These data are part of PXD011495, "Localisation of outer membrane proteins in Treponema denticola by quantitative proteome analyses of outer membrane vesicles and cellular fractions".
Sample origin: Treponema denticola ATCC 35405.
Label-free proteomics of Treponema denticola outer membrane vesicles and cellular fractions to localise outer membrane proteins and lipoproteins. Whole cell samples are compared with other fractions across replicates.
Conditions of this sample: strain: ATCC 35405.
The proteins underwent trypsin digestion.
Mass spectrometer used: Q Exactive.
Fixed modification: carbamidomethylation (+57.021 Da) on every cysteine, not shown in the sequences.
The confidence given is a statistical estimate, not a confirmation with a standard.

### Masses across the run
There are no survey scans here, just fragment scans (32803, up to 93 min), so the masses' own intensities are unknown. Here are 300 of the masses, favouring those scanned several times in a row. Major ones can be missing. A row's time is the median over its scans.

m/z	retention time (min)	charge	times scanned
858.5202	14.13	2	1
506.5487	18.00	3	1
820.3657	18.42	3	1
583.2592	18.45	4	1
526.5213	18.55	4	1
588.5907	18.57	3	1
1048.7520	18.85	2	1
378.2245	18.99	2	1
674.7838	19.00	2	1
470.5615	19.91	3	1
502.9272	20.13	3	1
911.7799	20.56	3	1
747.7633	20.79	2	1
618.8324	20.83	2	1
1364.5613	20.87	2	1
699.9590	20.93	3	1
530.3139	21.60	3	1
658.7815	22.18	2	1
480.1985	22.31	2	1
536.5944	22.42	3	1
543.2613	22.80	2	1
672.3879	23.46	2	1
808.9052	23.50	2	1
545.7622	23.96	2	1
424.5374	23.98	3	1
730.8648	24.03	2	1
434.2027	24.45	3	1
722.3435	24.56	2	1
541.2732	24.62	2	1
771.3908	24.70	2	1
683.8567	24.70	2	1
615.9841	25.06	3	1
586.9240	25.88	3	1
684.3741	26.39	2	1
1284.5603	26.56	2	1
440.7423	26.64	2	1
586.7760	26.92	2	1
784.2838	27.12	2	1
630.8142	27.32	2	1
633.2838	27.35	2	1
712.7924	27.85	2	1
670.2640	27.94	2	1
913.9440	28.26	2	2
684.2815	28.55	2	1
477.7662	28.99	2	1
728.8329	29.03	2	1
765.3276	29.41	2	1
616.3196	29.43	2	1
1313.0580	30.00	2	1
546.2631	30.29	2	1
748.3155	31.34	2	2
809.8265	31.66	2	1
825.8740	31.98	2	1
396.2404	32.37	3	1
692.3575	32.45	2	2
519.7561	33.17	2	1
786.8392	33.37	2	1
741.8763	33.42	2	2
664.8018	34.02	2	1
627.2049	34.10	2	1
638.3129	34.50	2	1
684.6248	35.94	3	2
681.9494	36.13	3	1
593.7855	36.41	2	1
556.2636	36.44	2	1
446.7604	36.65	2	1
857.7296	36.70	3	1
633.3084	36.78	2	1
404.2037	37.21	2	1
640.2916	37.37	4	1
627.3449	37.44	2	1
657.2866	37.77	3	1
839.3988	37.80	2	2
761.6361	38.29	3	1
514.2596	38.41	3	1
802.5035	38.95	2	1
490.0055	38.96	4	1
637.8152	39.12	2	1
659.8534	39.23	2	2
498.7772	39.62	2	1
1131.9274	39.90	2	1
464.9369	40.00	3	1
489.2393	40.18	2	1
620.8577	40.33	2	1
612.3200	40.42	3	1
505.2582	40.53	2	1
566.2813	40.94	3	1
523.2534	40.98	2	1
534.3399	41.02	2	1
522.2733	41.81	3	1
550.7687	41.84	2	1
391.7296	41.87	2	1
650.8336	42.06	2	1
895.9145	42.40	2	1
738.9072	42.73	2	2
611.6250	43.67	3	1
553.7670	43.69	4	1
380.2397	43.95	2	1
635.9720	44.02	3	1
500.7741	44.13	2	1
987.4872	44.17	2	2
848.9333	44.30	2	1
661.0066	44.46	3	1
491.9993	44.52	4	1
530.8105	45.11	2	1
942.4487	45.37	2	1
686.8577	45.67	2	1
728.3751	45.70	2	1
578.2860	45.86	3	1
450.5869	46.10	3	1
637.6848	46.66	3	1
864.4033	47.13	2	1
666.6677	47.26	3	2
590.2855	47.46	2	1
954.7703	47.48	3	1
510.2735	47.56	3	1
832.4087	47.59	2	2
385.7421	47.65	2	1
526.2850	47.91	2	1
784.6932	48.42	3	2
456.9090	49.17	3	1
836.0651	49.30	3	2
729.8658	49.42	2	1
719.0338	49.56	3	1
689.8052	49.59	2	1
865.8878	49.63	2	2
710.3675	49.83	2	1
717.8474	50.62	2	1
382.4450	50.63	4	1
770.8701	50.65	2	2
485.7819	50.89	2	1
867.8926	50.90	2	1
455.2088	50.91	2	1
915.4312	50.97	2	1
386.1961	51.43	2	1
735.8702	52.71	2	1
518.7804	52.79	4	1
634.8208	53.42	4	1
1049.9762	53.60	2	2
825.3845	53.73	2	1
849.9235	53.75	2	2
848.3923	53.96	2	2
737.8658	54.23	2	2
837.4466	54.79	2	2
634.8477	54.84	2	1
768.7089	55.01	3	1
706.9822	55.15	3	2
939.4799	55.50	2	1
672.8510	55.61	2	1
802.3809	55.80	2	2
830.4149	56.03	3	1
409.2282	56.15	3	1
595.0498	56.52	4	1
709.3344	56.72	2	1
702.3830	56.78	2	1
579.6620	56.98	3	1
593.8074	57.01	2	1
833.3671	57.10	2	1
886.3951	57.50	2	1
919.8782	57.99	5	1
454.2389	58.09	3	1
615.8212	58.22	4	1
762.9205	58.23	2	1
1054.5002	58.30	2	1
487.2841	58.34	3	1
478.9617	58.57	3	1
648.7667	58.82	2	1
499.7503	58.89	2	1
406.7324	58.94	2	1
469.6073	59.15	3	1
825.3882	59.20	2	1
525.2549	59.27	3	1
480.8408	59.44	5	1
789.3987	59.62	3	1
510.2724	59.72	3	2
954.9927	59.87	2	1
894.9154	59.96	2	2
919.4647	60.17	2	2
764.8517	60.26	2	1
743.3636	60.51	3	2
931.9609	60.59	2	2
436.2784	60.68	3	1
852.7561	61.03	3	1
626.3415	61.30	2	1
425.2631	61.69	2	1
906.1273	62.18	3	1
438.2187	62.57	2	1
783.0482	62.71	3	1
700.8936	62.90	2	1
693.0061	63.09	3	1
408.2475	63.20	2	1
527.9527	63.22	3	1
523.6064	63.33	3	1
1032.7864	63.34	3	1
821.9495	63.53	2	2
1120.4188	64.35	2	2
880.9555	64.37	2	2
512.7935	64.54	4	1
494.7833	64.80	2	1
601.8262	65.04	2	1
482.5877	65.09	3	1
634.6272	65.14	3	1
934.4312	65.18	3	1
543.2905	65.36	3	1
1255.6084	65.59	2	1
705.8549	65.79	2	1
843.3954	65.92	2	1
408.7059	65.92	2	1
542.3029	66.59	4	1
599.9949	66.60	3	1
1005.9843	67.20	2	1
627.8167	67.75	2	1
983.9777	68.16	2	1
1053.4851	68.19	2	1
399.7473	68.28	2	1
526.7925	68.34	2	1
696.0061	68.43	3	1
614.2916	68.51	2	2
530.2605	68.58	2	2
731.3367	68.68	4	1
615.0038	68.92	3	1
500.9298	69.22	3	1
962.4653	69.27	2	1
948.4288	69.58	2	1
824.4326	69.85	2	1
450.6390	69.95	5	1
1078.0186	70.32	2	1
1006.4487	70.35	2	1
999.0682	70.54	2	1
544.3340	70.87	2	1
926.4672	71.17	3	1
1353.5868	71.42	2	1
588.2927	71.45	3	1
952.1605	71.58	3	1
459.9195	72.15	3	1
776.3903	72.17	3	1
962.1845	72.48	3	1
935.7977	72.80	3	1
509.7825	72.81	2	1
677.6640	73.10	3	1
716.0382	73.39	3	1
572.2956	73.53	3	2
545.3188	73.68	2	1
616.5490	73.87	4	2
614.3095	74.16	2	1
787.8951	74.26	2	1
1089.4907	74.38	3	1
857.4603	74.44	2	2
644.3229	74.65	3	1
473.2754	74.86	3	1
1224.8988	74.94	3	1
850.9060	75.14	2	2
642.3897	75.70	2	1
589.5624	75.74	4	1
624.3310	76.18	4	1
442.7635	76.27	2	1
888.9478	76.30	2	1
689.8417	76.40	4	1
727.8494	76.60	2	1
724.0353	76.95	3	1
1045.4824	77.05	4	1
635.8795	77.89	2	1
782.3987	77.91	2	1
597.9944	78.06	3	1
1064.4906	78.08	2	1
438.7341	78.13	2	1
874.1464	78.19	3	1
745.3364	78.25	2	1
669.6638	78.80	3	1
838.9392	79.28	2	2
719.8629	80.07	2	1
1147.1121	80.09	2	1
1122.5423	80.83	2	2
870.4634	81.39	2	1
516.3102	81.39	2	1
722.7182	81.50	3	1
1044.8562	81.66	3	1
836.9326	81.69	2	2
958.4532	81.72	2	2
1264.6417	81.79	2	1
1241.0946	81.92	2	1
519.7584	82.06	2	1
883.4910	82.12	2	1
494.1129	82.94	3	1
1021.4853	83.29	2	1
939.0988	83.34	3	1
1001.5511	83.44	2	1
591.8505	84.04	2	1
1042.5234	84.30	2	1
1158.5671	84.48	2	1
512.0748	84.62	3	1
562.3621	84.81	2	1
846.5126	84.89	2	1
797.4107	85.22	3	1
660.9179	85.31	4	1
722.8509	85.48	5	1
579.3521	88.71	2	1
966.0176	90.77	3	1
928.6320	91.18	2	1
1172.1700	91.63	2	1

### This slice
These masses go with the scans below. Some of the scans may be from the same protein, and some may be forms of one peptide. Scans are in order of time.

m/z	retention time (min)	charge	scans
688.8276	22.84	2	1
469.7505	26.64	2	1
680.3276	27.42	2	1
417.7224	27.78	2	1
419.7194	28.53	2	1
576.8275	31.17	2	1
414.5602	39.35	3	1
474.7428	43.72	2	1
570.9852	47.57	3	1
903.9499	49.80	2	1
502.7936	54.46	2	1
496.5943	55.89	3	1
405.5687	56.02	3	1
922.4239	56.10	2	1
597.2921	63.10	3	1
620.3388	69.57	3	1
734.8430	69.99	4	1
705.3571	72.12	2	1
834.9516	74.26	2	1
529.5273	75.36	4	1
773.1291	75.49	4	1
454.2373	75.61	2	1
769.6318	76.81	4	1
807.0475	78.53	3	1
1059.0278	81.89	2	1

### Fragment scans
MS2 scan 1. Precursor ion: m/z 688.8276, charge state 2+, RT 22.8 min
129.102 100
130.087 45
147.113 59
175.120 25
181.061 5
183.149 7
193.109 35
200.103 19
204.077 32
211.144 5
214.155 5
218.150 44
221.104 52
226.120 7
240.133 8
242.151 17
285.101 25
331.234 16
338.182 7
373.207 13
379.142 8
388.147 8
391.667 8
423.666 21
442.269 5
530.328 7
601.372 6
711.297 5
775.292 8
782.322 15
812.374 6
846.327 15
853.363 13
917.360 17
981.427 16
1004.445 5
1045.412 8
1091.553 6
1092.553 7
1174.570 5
Suggested sequence: HM(+15.99)TCTQAAQIAK picked at isotope +1 (98%)
Marked peaks: y(1)-H2O (129.102), y(1)-NH3 (130.087), y(1) (147.113), internal QA (200.103), internal QI-CO (214.155), y(2) (218.150), b(2)-CH4SO (221.104), internal QI (242.151), b(2) (285.101), y(3) (331.234), b(6)-H2O^2 (379.142), b(6)^2 (388.147), b(7)^2 (423.666), y(4)-NH3 (442.269), y(5) (530.328), y(6) (601.372), b(6) (775.292), b(7)-CH4SO (782.322), b(7) (846.327), b(8)-CH4SO (853.363), b(8) (917.360), b(9)-CH4SO (981.427), b(9) (1045.412), y(10) (1091.553), y(10) isotope (1092.553)

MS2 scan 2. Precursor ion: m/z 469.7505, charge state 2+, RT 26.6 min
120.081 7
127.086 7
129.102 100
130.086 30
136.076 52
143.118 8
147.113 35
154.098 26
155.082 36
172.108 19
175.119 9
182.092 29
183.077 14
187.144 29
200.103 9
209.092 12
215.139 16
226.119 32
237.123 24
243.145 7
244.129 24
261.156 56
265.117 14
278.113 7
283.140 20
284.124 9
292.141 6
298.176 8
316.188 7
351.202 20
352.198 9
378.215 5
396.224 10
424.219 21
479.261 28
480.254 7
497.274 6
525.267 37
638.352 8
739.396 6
Suggested sequence: QATLTYNK (99%)
Marked peaks: y(1)-H2O (129.102), y(1)-NH3 (130.086), immonium Y (136.076), y(1) (147.113), a(2) (172.108), b(2)-H2O (182.092), b(2)-NH3 (183.077), internal TL-CO (187.144), b(2) (200.103), internal TL (215.139), internal TY-CO (237.123), y(2)-H2O (243.145), y(2)-NH3 (244.129), y(2) (261.156), internal TY (265.117), internal YN (278.113), b(3)-H2O (283.140), b(3)-NH3 (284.124), internal TLT-H2O (298.176), internal TLT (316.188), b(4)-H2O (396.224), y(3) (424.219), b(5)-H2O (497.274), y(4) (525.267), y(5) (638.352), y(6) (739.396)

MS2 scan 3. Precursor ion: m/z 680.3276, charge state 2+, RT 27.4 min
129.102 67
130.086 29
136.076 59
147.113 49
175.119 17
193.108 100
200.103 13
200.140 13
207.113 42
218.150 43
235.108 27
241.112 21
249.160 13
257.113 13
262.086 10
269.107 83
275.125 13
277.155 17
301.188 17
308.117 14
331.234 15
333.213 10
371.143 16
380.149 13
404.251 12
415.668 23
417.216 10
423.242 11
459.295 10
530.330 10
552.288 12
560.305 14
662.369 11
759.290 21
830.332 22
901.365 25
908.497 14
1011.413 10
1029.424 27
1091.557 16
Suggested sequence: HMTCTQAAQIAK (99%)
Marked peaks: y(1)-H2O (129.102), y(1)-NH3 (130.086), y(1) (147.113), internal QA (200.103), y(2)-H2O (200.140), y(2) (218.150), a(2) (241.112), internal TC (262.086), b(2) (269.107), y(6)^2 (301.188), y(3) (331.234), b(6)-H2O^2 (371.143), b(6)^2 (380.149), b(7)^2 (415.668), y(4) (459.295), y(5) (530.330), b(6) (759.290), b(7) (830.332), b(8) (901.365), b(9)-H2O (1011.413), b(9) (1029.424), y(10) (1091.557)

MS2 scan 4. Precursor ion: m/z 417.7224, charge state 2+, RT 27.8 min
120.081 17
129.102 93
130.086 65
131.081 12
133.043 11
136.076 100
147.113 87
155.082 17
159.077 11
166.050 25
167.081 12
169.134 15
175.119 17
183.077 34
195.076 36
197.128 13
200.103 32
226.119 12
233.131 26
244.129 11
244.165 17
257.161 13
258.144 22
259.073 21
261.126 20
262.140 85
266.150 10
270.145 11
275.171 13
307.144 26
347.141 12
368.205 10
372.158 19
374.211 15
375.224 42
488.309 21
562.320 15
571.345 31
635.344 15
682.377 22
Suggested sequence: AQM(+15.99)LLDK (99%)
Marked peaks: y(1)-H2O (129.102), y(1)-NH3 (130.086), y(1) (147.113), b(2)-NH3 (183.077), b(2) (200.103), y(2)-H2O (244.129), y(2) (262.140), b(3) (347.141), internal M(+15.99)LL (374.211), y(3) (375.224), y(4) (488.309), y(5)-CH4SO (571.345), y(5) (635.344)

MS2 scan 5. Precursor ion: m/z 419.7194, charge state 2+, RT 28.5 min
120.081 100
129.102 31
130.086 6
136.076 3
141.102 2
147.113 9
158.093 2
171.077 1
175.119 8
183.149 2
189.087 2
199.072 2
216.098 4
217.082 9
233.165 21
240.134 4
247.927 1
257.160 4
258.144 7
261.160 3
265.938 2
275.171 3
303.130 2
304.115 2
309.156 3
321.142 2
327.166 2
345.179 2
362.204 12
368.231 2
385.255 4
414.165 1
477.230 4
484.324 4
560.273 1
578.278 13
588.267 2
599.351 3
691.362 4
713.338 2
Suggested sequence: FLTDSQK (99%)
Marked peaks: immonium F (120.081), y(1)-H2O (129.102), y(1)-NH3 (130.086), y(1) (147.113), internal TD-CO (189.087), internal TD-H2O (199.072), internal SQ (216.098), internal TD (217.082), a(2) (233.165), y(2)-H2O (257.160), y(2)-NH3 (258.144), b(2) (261.160), y(2) (275.171), internal TDS (304.115), y(3)-NH3 (345.179), b(3) (362.204), b(4) (477.230), y(5)-H2O (560.273), y(5) (578.278), y(6) (691.362)

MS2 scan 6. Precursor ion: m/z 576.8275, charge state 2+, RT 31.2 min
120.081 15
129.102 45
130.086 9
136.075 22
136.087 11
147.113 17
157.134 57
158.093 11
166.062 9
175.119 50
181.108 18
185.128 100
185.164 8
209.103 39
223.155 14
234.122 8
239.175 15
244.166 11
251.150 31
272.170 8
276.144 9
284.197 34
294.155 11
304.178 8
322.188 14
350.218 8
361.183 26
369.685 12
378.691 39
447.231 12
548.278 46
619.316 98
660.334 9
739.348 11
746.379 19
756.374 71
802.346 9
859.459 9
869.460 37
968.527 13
Suggested sequence: ALVLHATGTNR (99%)
Marked peaks: a(2) (157.134), y(1)-NH3 (158.093), y(1) (175.119), internal HA-CO (181.108), b(2) (185.128), internal HA (209.103), internal LH-CO (223.155), internal LH (251.150), b(3) (284.197), internal LHA (322.188), internal VLH (350.218), y(7)-H2O^2 (369.685), y(7)^2 (378.691), y(4) (447.231), y(5) (548.278), y(6) (619.316), y(7)-NH3 (739.348), y(7) (756.374), y(8) (869.460), y(9) (968.527)

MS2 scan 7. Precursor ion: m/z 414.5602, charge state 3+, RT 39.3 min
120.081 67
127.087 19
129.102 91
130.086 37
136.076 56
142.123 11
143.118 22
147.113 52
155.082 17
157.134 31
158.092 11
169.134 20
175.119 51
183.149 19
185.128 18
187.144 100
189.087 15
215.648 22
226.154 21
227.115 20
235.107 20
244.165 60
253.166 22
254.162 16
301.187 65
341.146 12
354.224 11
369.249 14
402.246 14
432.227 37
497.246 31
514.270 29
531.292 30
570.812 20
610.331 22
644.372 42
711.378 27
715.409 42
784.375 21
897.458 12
Suggested sequence: TIRPQDVMGPK (99%)
Marked peaks: y(1)-H2O (129.102), y(1)-NH3 (130.086), y(1) (147.113), a(2) (187.144), y(2)-H2O (226.154), y(2) (244.165), y(3) (301.187), internal PQD (341.146), y(4) (432.227), internal RPQD (497.246), y(9)^2 (514.270), y(5) (531.292), y(10)^2 (570.812), b(6) (711.378)

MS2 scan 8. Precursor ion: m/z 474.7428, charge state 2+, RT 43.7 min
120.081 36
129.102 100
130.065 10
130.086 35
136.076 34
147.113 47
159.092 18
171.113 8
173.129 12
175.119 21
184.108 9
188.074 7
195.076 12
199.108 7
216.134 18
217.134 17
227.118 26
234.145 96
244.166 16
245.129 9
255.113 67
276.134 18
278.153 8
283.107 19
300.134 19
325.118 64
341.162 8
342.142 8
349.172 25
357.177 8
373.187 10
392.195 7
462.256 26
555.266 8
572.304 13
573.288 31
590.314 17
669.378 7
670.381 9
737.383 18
Suggested sequence: NPFQLDSK (99%)
Marked peaks: immonium F (120.081), y(1)-H2O (129.102), y(1)-NH3 (130.086), y(1) (147.113), a(2) (184.108), b(2)-NH3 (195.076), y(2)-H2O (216.134), internal PF-CO (217.134), y(2) (234.145), internal PF (245.129), internal FQ (276.134), b(3)-H2O (341.162), b(3)-NH3 (342.142), y(3) (349.172), internal QLD (357.177), internal PFQ (373.187), y(4) (462.256), y(5)-H2O (572.304), y(5)-NH3 (573.288), y(5) (590.314), y(6) (737.383)

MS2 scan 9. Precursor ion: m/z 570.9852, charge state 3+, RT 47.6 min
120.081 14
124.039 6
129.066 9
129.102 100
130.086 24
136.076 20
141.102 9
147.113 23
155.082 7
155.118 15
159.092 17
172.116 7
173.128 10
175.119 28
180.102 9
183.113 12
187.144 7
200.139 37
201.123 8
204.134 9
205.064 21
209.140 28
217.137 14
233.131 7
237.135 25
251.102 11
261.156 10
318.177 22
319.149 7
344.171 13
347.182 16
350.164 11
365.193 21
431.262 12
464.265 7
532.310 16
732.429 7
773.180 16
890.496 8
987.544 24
Suggested sequence: no confident match

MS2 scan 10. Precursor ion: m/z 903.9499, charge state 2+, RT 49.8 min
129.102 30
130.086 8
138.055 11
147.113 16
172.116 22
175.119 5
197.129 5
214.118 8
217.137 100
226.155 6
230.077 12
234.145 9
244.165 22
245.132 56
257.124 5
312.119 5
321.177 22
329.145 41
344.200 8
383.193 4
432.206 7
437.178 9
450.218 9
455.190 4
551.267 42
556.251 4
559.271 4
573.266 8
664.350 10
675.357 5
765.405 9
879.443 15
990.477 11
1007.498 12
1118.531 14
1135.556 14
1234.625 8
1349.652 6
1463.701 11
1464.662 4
Suggested sequence: MIVNDVQQNTITESSK (99%)
Marked peaks: y(1)-H2O (129.102), y(1)-NH3 (130.086), y(1) (147.113), internal VN (214.118), a(2) (217.137), internal ND (230.077), y(2) (234.145), b(2) (245.132), internal QQ (257.124), y(3) (321.177), internal VND (329.145), b(3) (344.200), y(4)-H2O (432.206), y(4) (450.218), y(5) (551.267), b(5) (573.266), y(6) (664.350), y(7) (765.405), y(8) (879.443), y(9)-NH3 (990.477), y(9) (1007.498), y(10)-NH3 (1118.531), y(10) (1135.556), y(11) (1234.625), y(12) (1349.652), y(13) (1463.701)

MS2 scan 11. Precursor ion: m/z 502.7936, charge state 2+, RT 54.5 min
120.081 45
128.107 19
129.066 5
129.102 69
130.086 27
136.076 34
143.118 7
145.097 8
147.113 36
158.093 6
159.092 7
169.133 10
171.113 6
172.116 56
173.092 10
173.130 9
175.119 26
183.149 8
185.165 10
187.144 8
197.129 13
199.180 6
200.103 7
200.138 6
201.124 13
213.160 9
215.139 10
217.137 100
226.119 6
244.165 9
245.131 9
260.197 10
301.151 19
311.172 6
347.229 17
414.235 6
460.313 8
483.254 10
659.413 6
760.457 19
Suggested sequence: MITAQISIK (99%)
Marked peaks: y(1)-H2O (129.102), y(1)-NH3 (130.086), y(1) (147.113), a(2) (217.137), b(2) (245.131), y(2) (260.197), internal TAQ (301.151), y(3) (347.229), internal ITAQ (414.235), y(4) (460.313), y(6) (659.413), y(7) (760.457)

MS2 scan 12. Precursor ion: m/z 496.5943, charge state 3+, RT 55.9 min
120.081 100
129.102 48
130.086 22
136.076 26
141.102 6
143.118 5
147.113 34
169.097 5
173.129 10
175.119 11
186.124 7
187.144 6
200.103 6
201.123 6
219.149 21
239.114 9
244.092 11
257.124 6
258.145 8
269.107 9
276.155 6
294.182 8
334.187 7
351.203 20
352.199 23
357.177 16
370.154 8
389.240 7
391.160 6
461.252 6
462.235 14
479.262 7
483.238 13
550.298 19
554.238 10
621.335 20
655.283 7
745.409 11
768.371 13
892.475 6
Suggested sequence: ITHMLGDVAAQGFK (99%)
Marked peaks: immonium F (120.081), y(1)-H2O (129.102), y(1)-NH3 (130.086), y(1) (147.113), a(2) (187.144), internal AQ (200.103), internal TH (239.114), internal AQG (257.124), internal HM (269.107), y(2) (294.182), b(3)-H2O (334.187), y(3) (351.203), b(3) (352.199), internal DVAA (357.177), internal THM (370.154), y(4)-H2O (461.252), y(4)-NH3 (462.235), y(4) (479.262), b(4) (483.238), y(5) (550.298), y(6) (621.335), b(7) (768.371)

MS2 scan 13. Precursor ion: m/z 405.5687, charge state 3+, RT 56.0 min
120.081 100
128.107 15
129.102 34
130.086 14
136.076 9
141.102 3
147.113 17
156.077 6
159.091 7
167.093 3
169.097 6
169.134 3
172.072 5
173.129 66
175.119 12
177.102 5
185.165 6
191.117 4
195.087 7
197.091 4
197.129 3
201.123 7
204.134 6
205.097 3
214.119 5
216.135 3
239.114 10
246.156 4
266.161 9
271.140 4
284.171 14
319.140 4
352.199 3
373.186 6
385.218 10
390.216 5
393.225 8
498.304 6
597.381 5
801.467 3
Suggested sequence: SIVNGFVLTHK (95%)
Marked peaks: immonium F (120.081), y(1)-H2O (129.102), y(1)-NH3 (130.086), y(1) (147.113), internal NG (172.072), a(2) (173.129), internal GF-CO (177.102), b(2) (201.123), internal GF (205.097), internal VN (214.119), internal TH (239.114), y(2)-H2O (266.161), internal VNG (271.140), y(2) (284.171), internal NGF (319.140), internal LTH (352.199), y(3) (385.218), y(4) (498.304), y(7) (801.467)

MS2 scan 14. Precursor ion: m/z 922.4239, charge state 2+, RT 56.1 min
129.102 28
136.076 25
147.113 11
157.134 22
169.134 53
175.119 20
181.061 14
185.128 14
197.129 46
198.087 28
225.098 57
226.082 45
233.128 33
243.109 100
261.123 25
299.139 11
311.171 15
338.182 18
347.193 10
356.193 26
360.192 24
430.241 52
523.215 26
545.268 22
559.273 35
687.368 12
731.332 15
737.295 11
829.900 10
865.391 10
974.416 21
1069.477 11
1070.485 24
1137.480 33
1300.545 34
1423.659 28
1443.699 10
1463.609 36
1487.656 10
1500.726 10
Suggested sequence: IAPVYYYNEADDSPAR (90%)
Marked peaks: immonium Y (136.076), a(2) (157.134), y(1) (175.119), b(2) (185.128), internal PVY (360.192), y(4) (430.241), y(5) (545.268), y(7) (731.332), y(9) (974.416), y(10) (1137.480), y(11) (1300.545), y(12) (1463.609)

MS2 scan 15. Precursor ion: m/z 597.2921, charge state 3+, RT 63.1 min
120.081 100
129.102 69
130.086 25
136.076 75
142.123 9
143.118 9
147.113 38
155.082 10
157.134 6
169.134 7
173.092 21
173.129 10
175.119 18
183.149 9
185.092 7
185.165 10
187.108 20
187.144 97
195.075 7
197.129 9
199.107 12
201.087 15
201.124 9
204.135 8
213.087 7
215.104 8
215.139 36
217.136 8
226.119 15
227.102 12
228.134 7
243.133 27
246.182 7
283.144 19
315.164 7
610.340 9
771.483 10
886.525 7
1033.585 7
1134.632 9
Suggested sequence: FYDVEYDGNKLLEGK (60%) / other (40%)
Marked peaks: immonium F (120.081), y(1)-H2O (129.102), y(1)-NH3 (130.086), immonium Y (136.076), y(1) (147.113), y(2)-NH3 (187.108), y(2) (204.135), a(2) (283.144), y(3)-H2O (315.164)

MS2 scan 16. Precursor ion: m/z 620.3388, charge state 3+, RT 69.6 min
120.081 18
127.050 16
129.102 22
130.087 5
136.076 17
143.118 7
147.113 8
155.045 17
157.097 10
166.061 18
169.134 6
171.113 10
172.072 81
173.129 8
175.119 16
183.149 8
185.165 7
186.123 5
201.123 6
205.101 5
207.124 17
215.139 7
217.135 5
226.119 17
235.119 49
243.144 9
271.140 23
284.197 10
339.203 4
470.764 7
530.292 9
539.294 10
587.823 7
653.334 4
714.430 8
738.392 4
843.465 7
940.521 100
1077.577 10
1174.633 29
Suggested sequence: GNVLGLMPHPENNVVIR (99%)
Marked peaks: internal LG-CO (143.118), b(2)-NH3 (155.045), internal LG (171.113), b(2) (172.072), y(1) (175.119), internal PH-CO (207.124), internal PH (235.119), a(3) (243.144), b(3) (271.140), internal LGL (284.197), y(8)^2 (470.764), y(9)-H2O^2 (530.292), y(9)^2 (539.294), y(10)^2 (587.823), y(11)^2 (653.334), y(6) (714.430), y(13)^2 (738.392), y(7) (843.465), y(8) (940.521), y(9) (1077.577), y(10) (1174.633)

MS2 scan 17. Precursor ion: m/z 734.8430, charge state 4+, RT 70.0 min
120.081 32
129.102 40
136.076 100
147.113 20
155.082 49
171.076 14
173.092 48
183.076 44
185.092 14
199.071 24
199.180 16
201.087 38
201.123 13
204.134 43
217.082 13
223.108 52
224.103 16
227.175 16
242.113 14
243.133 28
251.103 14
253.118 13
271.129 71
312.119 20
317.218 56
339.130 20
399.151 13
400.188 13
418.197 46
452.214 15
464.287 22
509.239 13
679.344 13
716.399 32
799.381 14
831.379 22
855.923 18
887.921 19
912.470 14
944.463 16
Suggested sequence: EAESYDGPSIIIAYSHCINHGINM(+15.99)TK (90%)
Marked peaks: y(1)-H2O (129.102), immonium Y (136.076), y(1) (147.113), a(2) (173.092), b(2)-H2O (183.076), b(2) (201.087), internal GPS-H2O (224.103), internal GPS (242.113), b(3)-H2O (312.119), b(4)-H2O (399.151), y(7)-NH3^2 (400.188), y(4) (509.239), y(6) (679.344), y(7)-NH3 (799.381), y(14)^2 (831.379), y(15)-CH4SO^2 (855.923), y(15)^2 (887.921), y(16)-CH4SO^2 (912.470), y(16)^2 (944.463)

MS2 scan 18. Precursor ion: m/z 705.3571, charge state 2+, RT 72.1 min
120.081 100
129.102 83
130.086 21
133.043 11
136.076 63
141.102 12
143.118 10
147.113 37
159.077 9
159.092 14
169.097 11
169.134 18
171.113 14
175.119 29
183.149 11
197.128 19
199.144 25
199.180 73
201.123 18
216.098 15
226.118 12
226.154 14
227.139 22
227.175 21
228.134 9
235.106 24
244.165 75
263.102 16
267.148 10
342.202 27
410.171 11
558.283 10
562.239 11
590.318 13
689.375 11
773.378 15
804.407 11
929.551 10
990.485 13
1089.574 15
Suggested sequence: LIDFFSQAQDPK picked at isotope +1 (90%)
Marked peaks: immonium F (120.081), y(1)-H2O (129.102), y(1)-NH3 (130.086), y(1) (147.113), a(2) (199.180), internal SQ (216.098), y(2)-H2O (226.154), y(2)-NH3 (227.139), b(2) (227.175), internal FS (235.106), y(2) (244.165), internal DF (263.102), b(3) (342.202), internal DFF (410.171), y(5) (558.283), y(7) (773.378)

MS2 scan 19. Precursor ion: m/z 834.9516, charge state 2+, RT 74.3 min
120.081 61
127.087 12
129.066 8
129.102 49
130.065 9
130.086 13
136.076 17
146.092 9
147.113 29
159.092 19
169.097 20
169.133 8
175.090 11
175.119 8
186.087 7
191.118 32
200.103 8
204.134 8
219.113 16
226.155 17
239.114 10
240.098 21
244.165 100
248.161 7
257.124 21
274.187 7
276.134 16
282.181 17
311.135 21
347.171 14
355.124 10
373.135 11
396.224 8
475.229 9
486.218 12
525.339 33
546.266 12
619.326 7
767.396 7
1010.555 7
Suggested sequence: AFQQAIEENLPAIPK (99%)
Marked peaks: immonium F (120.081), y(1)-H2O (129.102), y(1)-NH3 (130.086), y(1) (147.113), internal PA (169.097), a(2) (191.118), internal QA (200.103), b(2) (219.113), y(2)-H2O (226.155), y(2) (244.165), internal QQ (257.124), internal FQ (276.134), internal LPA (282.181), b(3) (347.171), internal EEN-H2O (355.124), internal EEN (373.135), internal NLPA (396.224), b(4) (475.229), internal IEEN (486.218), y(5) (525.339), b(5) (546.266), y(9) (1010.555)

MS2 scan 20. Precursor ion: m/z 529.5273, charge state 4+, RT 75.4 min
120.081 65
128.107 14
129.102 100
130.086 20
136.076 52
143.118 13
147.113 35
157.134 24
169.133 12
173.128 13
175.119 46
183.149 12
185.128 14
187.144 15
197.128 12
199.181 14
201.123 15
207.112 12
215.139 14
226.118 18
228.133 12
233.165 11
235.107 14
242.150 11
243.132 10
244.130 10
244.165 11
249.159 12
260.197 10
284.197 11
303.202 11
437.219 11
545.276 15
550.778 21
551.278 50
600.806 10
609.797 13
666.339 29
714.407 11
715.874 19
Suggested sequence: IQEADKVLEYIGYRFDR (90%)
Marked peaks: immonium F (120.081), immonium Y (136.076), y(1) (175.119), b(2) (242.150), y(8)^2 (545.276), y(9)^2 (609.797), y(10)^2 (666.339), y(11)^2 (715.874)

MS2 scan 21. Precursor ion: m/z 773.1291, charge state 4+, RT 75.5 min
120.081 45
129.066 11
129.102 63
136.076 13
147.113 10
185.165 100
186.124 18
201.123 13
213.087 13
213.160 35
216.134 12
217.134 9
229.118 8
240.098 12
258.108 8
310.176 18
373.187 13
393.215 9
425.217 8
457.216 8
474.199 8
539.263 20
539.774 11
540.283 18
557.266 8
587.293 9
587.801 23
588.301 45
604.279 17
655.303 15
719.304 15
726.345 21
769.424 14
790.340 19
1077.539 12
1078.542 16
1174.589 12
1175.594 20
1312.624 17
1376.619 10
Suggested sequence: LVEQGKNPFQLDSKEPDFNLADFM(+15.99)YK (90%)
Marked peaks: immonium F (120.081), y(1)-H2O (129.102), immonium Y (136.076), y(1) (147.113), a(2) (185.165), internal GK (186.124), internal VE-CO (201.123), internal PD (213.087), b(2) (213.160), internal SK (216.134), internal VE (229.118), internal EQ-H2O (240.098), internal EQ (258.108), y(2) (310.176), internal PFQ (373.187), y(3)-CH4SO (393.215), y(3) (457.216), internal PDFN (474.199), y(4)-CH4SO (540.283), y(4) (604.279), y(5) (719.304), y(6)-CH4SO (726.345), b(7) (769.424), y(6) (790.340), y(11)-CH4SO (1312.624), y(11) (1376.619)

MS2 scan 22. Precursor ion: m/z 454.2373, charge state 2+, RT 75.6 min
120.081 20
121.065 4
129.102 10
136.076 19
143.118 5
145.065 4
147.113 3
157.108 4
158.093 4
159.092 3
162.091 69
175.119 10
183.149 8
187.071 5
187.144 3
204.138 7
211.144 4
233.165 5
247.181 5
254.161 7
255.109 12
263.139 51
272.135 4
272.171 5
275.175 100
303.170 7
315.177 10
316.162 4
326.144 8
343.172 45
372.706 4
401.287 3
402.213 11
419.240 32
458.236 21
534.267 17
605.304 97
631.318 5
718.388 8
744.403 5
Suggested sequence: (+26.02)-YLADRPF (85%) / other (15%)
Marked peaks: immonium F (120.081), immonium Y (136.076), a(1) (162.091), internal AD (187.071), internal RP (254.161), y(2) (263.139), internal DR (272.135), a(2) (275.175), b(2) (303.170), internal ADR (343.172), y(3)-NH3 (402.213), y(3) (419.240), y(4) (534.267), y(5) (605.304), y(6) (718.388)

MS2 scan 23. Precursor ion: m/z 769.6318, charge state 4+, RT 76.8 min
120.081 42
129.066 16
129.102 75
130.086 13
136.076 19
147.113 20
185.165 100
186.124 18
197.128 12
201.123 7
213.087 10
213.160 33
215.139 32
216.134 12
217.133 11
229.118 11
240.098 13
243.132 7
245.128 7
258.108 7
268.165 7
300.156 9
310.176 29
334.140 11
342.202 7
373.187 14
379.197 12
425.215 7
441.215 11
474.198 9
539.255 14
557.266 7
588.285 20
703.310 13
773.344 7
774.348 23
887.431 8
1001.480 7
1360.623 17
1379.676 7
Suggested sequence: LVEQGKNPFQLDSKEPDFNLADFMYK picked at isotope +2 (90%)
Marked peaks: immonium F (120.081), y(1)-H2O (129.102), y(1)-NH3 (130.086), immonium Y (136.076), y(1) (147.113), a(2) (185.165), internal GK (186.124), internal VE-CO (201.123), internal PD (213.087), b(2) (213.160), internal SK (216.134), internal PF-CO (217.133), internal VE (229.118), internal EQ-H2O (240.098), internal PF (245.128), internal EQ (258.108), internal LAD (300.156), y(2) (310.176), internal ADF (334.140), b(3) (342.202), internal PFQ (373.187), y(3) (441.215), internal PDFN (474.198), y(4) (588.285), y(5) (703.310), y(6) (774.348), y(7) (887.431), y(8) (1001.480), y(11) (1360.623)

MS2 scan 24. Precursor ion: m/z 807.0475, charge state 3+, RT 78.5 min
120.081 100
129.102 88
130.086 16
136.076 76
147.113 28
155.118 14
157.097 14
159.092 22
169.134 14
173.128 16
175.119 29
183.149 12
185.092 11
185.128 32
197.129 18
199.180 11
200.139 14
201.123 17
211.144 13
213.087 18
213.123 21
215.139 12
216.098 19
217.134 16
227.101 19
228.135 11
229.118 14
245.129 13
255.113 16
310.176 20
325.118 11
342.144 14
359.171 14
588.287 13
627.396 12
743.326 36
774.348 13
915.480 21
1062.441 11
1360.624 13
Suggested sequence: NPFQLDSKEPDFNLADFMYK (90%)
Marked peaks: immonium F (120.081), y(1)-H2O (129.102), y(1)-NH3 (130.086), immonium Y (136.076), y(1) (147.113), y(2) (310.176), b(3)-NH3 (342.144), b(3) (359.171), y(4) (588.287), y(6) (774.348), y(11) (1360.624)

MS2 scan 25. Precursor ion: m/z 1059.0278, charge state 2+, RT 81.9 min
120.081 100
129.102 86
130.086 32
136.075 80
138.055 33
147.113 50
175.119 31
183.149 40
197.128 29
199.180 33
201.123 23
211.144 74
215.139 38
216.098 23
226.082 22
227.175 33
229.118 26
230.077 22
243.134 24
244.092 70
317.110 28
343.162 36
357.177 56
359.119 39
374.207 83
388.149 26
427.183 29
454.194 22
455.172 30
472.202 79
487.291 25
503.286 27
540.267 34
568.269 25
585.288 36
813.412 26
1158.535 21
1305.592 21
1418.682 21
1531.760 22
Suggested sequence: LDNEIILFSEEFYNELK picked at isotope +1 (99%)
Marked peaks: immonium F (120.081), y(1)-H2O (129.102), y(1)-NH3 (130.086), immonium Y (136.075), y(1) (147.113), internal II-CO (199.180), a(2) (201.123), internal EI-CO (215.139), internal NE-CO (216.098), internal NE-H2O (226.082), internal II (227.175), b(2) (229.118), internal DN (230.077), internal EI (243.134), internal NE (244.092), b(3) (343.162), internal NEI (357.177), internal DNE (359.119), b(4)-H2O (454.194), b(4)-NH3 (455.172), b(4) (472.202), y(4) (503.286), b(5) (585.288), y(6) (813.412), y(9) (1158.535), y(10) (1305.592), y(11) (1418.682), y(12) (1531.760)

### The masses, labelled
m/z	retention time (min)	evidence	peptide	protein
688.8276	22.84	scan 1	HM(+15.99)TCTQAAQIAK picked at isotope +1	rnz
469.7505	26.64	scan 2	QATLTYNK	purQ
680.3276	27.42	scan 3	HMTCTQAAQIAK	rnz
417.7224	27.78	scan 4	AQM(+15.99)LLDK	Pyruvate ferredoxin/flavodoxin oxidoreductase family protein (Q73PY0)
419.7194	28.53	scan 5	FLTDSQK	purQ
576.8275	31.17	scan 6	ALVLHATGTNR	purQ
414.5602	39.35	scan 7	TIRPQDVMGPK	rnz
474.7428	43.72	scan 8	NPFQLDSK	Pyruvate ferredoxin/flavodoxin oxidoreductase family protein (Q73PY0)
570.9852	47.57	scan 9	unknown	-
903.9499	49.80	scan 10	MIVNDVQQNTITESSK	Lipoprotein, putative (Q73L50)
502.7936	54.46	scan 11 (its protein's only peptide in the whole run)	MITAQISIK	DUF5723 domain-containing protein (Q73ML8) (rests on one peptide)
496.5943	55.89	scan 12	ITHMLGDVAAQGFK	Zinc metalloprotease (Q73K79)
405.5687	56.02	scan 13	SIVNGFVLTHK	Zinc metalloprotease (Q73K79)
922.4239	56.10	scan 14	IAPVYYYNEADDSPAR	Zinc metalloprotease (Q73K79)
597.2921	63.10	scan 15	FYDVEYDGNKLLEGK (uncertain)	Lipoprotein, putative (Q73L50), if the peptide is right
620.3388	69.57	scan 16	GNVLGLMPHPENNVVIR	purQ
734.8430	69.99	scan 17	EAESYDGPSIIIAYSHCINHGINM(+15.99)TK	Pyruvate ferredoxin/flavodoxin oxidoreductase family protein (Q73PY0)
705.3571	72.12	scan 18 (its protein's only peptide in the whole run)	LIDFFSQAQDPK picked at isotope +1	DUF5723 domain-containing protein (Q73ML8) (rests on one peptide)
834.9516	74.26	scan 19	AFQQAIEENLPAIPK	Zinc metalloprotease (Q73K79)
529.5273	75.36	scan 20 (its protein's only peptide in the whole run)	IQEADKVLEYIGYRFDR	Uncharacterized protein (Q73QG1) (rests on one peptide)
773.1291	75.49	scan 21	LVEQGKNPFQLDSKEPDFNLADFM(+15.99)YK	Pyruvate ferredoxin/flavodoxin oxidoreductase family protein (Q73PY0)
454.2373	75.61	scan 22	(+26.02)-YLADRPF	Pyruvate ferredoxin/flavodoxin oxidoreductase family protein (Q73PY0)
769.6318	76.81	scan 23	LVEQGKNPFQLDSKEPDFNLADFMYK picked at isotope +2	Pyruvate ferredoxin/flavodoxin oxidoreductase family protein (Q73PY0)
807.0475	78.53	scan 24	NPFQLDSKEPDFNLADFMYK	Pyruvate ferredoxin/flavodoxin oxidoreductase family protein (Q73PY0)
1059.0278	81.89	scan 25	LDNEIILFSEEFYNELK picked at isotope +1	Lipoprotein, putative (Q73L50)

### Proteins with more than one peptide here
- Scans 1, 3 and 7: 2 peptides of Ribonuclease Z (rnz, Q73LB4). These scans cover residues 190-200 and 247-258 of its 308 residues.
- Scans 2, 5, 6 and 16: 4 peptides of Phosphoribosylformylglycinamidine synthase subunit PurQ (purQ, Q73MV2). These scans cover residues 5-15, 127-134, 173-179 and 228-244 of its 270 residues.
- Scans 4, 8, 17, 21, 22, 23 and 24: 6 peptides of Pyruvate ferredoxin/flavodoxin oxidoreductase family protein (TDE_0665, Q73PY0). These scans cover residues 1072-1097, 1120-1145, 1160-1166 and 1180-1186 of its 1186 residues.
- Scans 10 and 25: 2 peptides of Lipoprotein, putative (TDE_2015, Q73L50). These scans cover residues 26-41 and 193-209 of its 373 residues. Scan 15 may belong here too.
- Scans 11 and 18: 2 peptides of DUF5723 domain-containing protein (TDE_1490, Q73ML8). These scans cover residues 78-89 and 374-382 of its 385 residues.
- Scans 12, 13, 14 and 19: 4 peptides of Zinc metalloprotease (TDE_2341, Q73K79). These scans cover residues 72-86, 135-150, 315-325 and 353-366 of its 450 residues.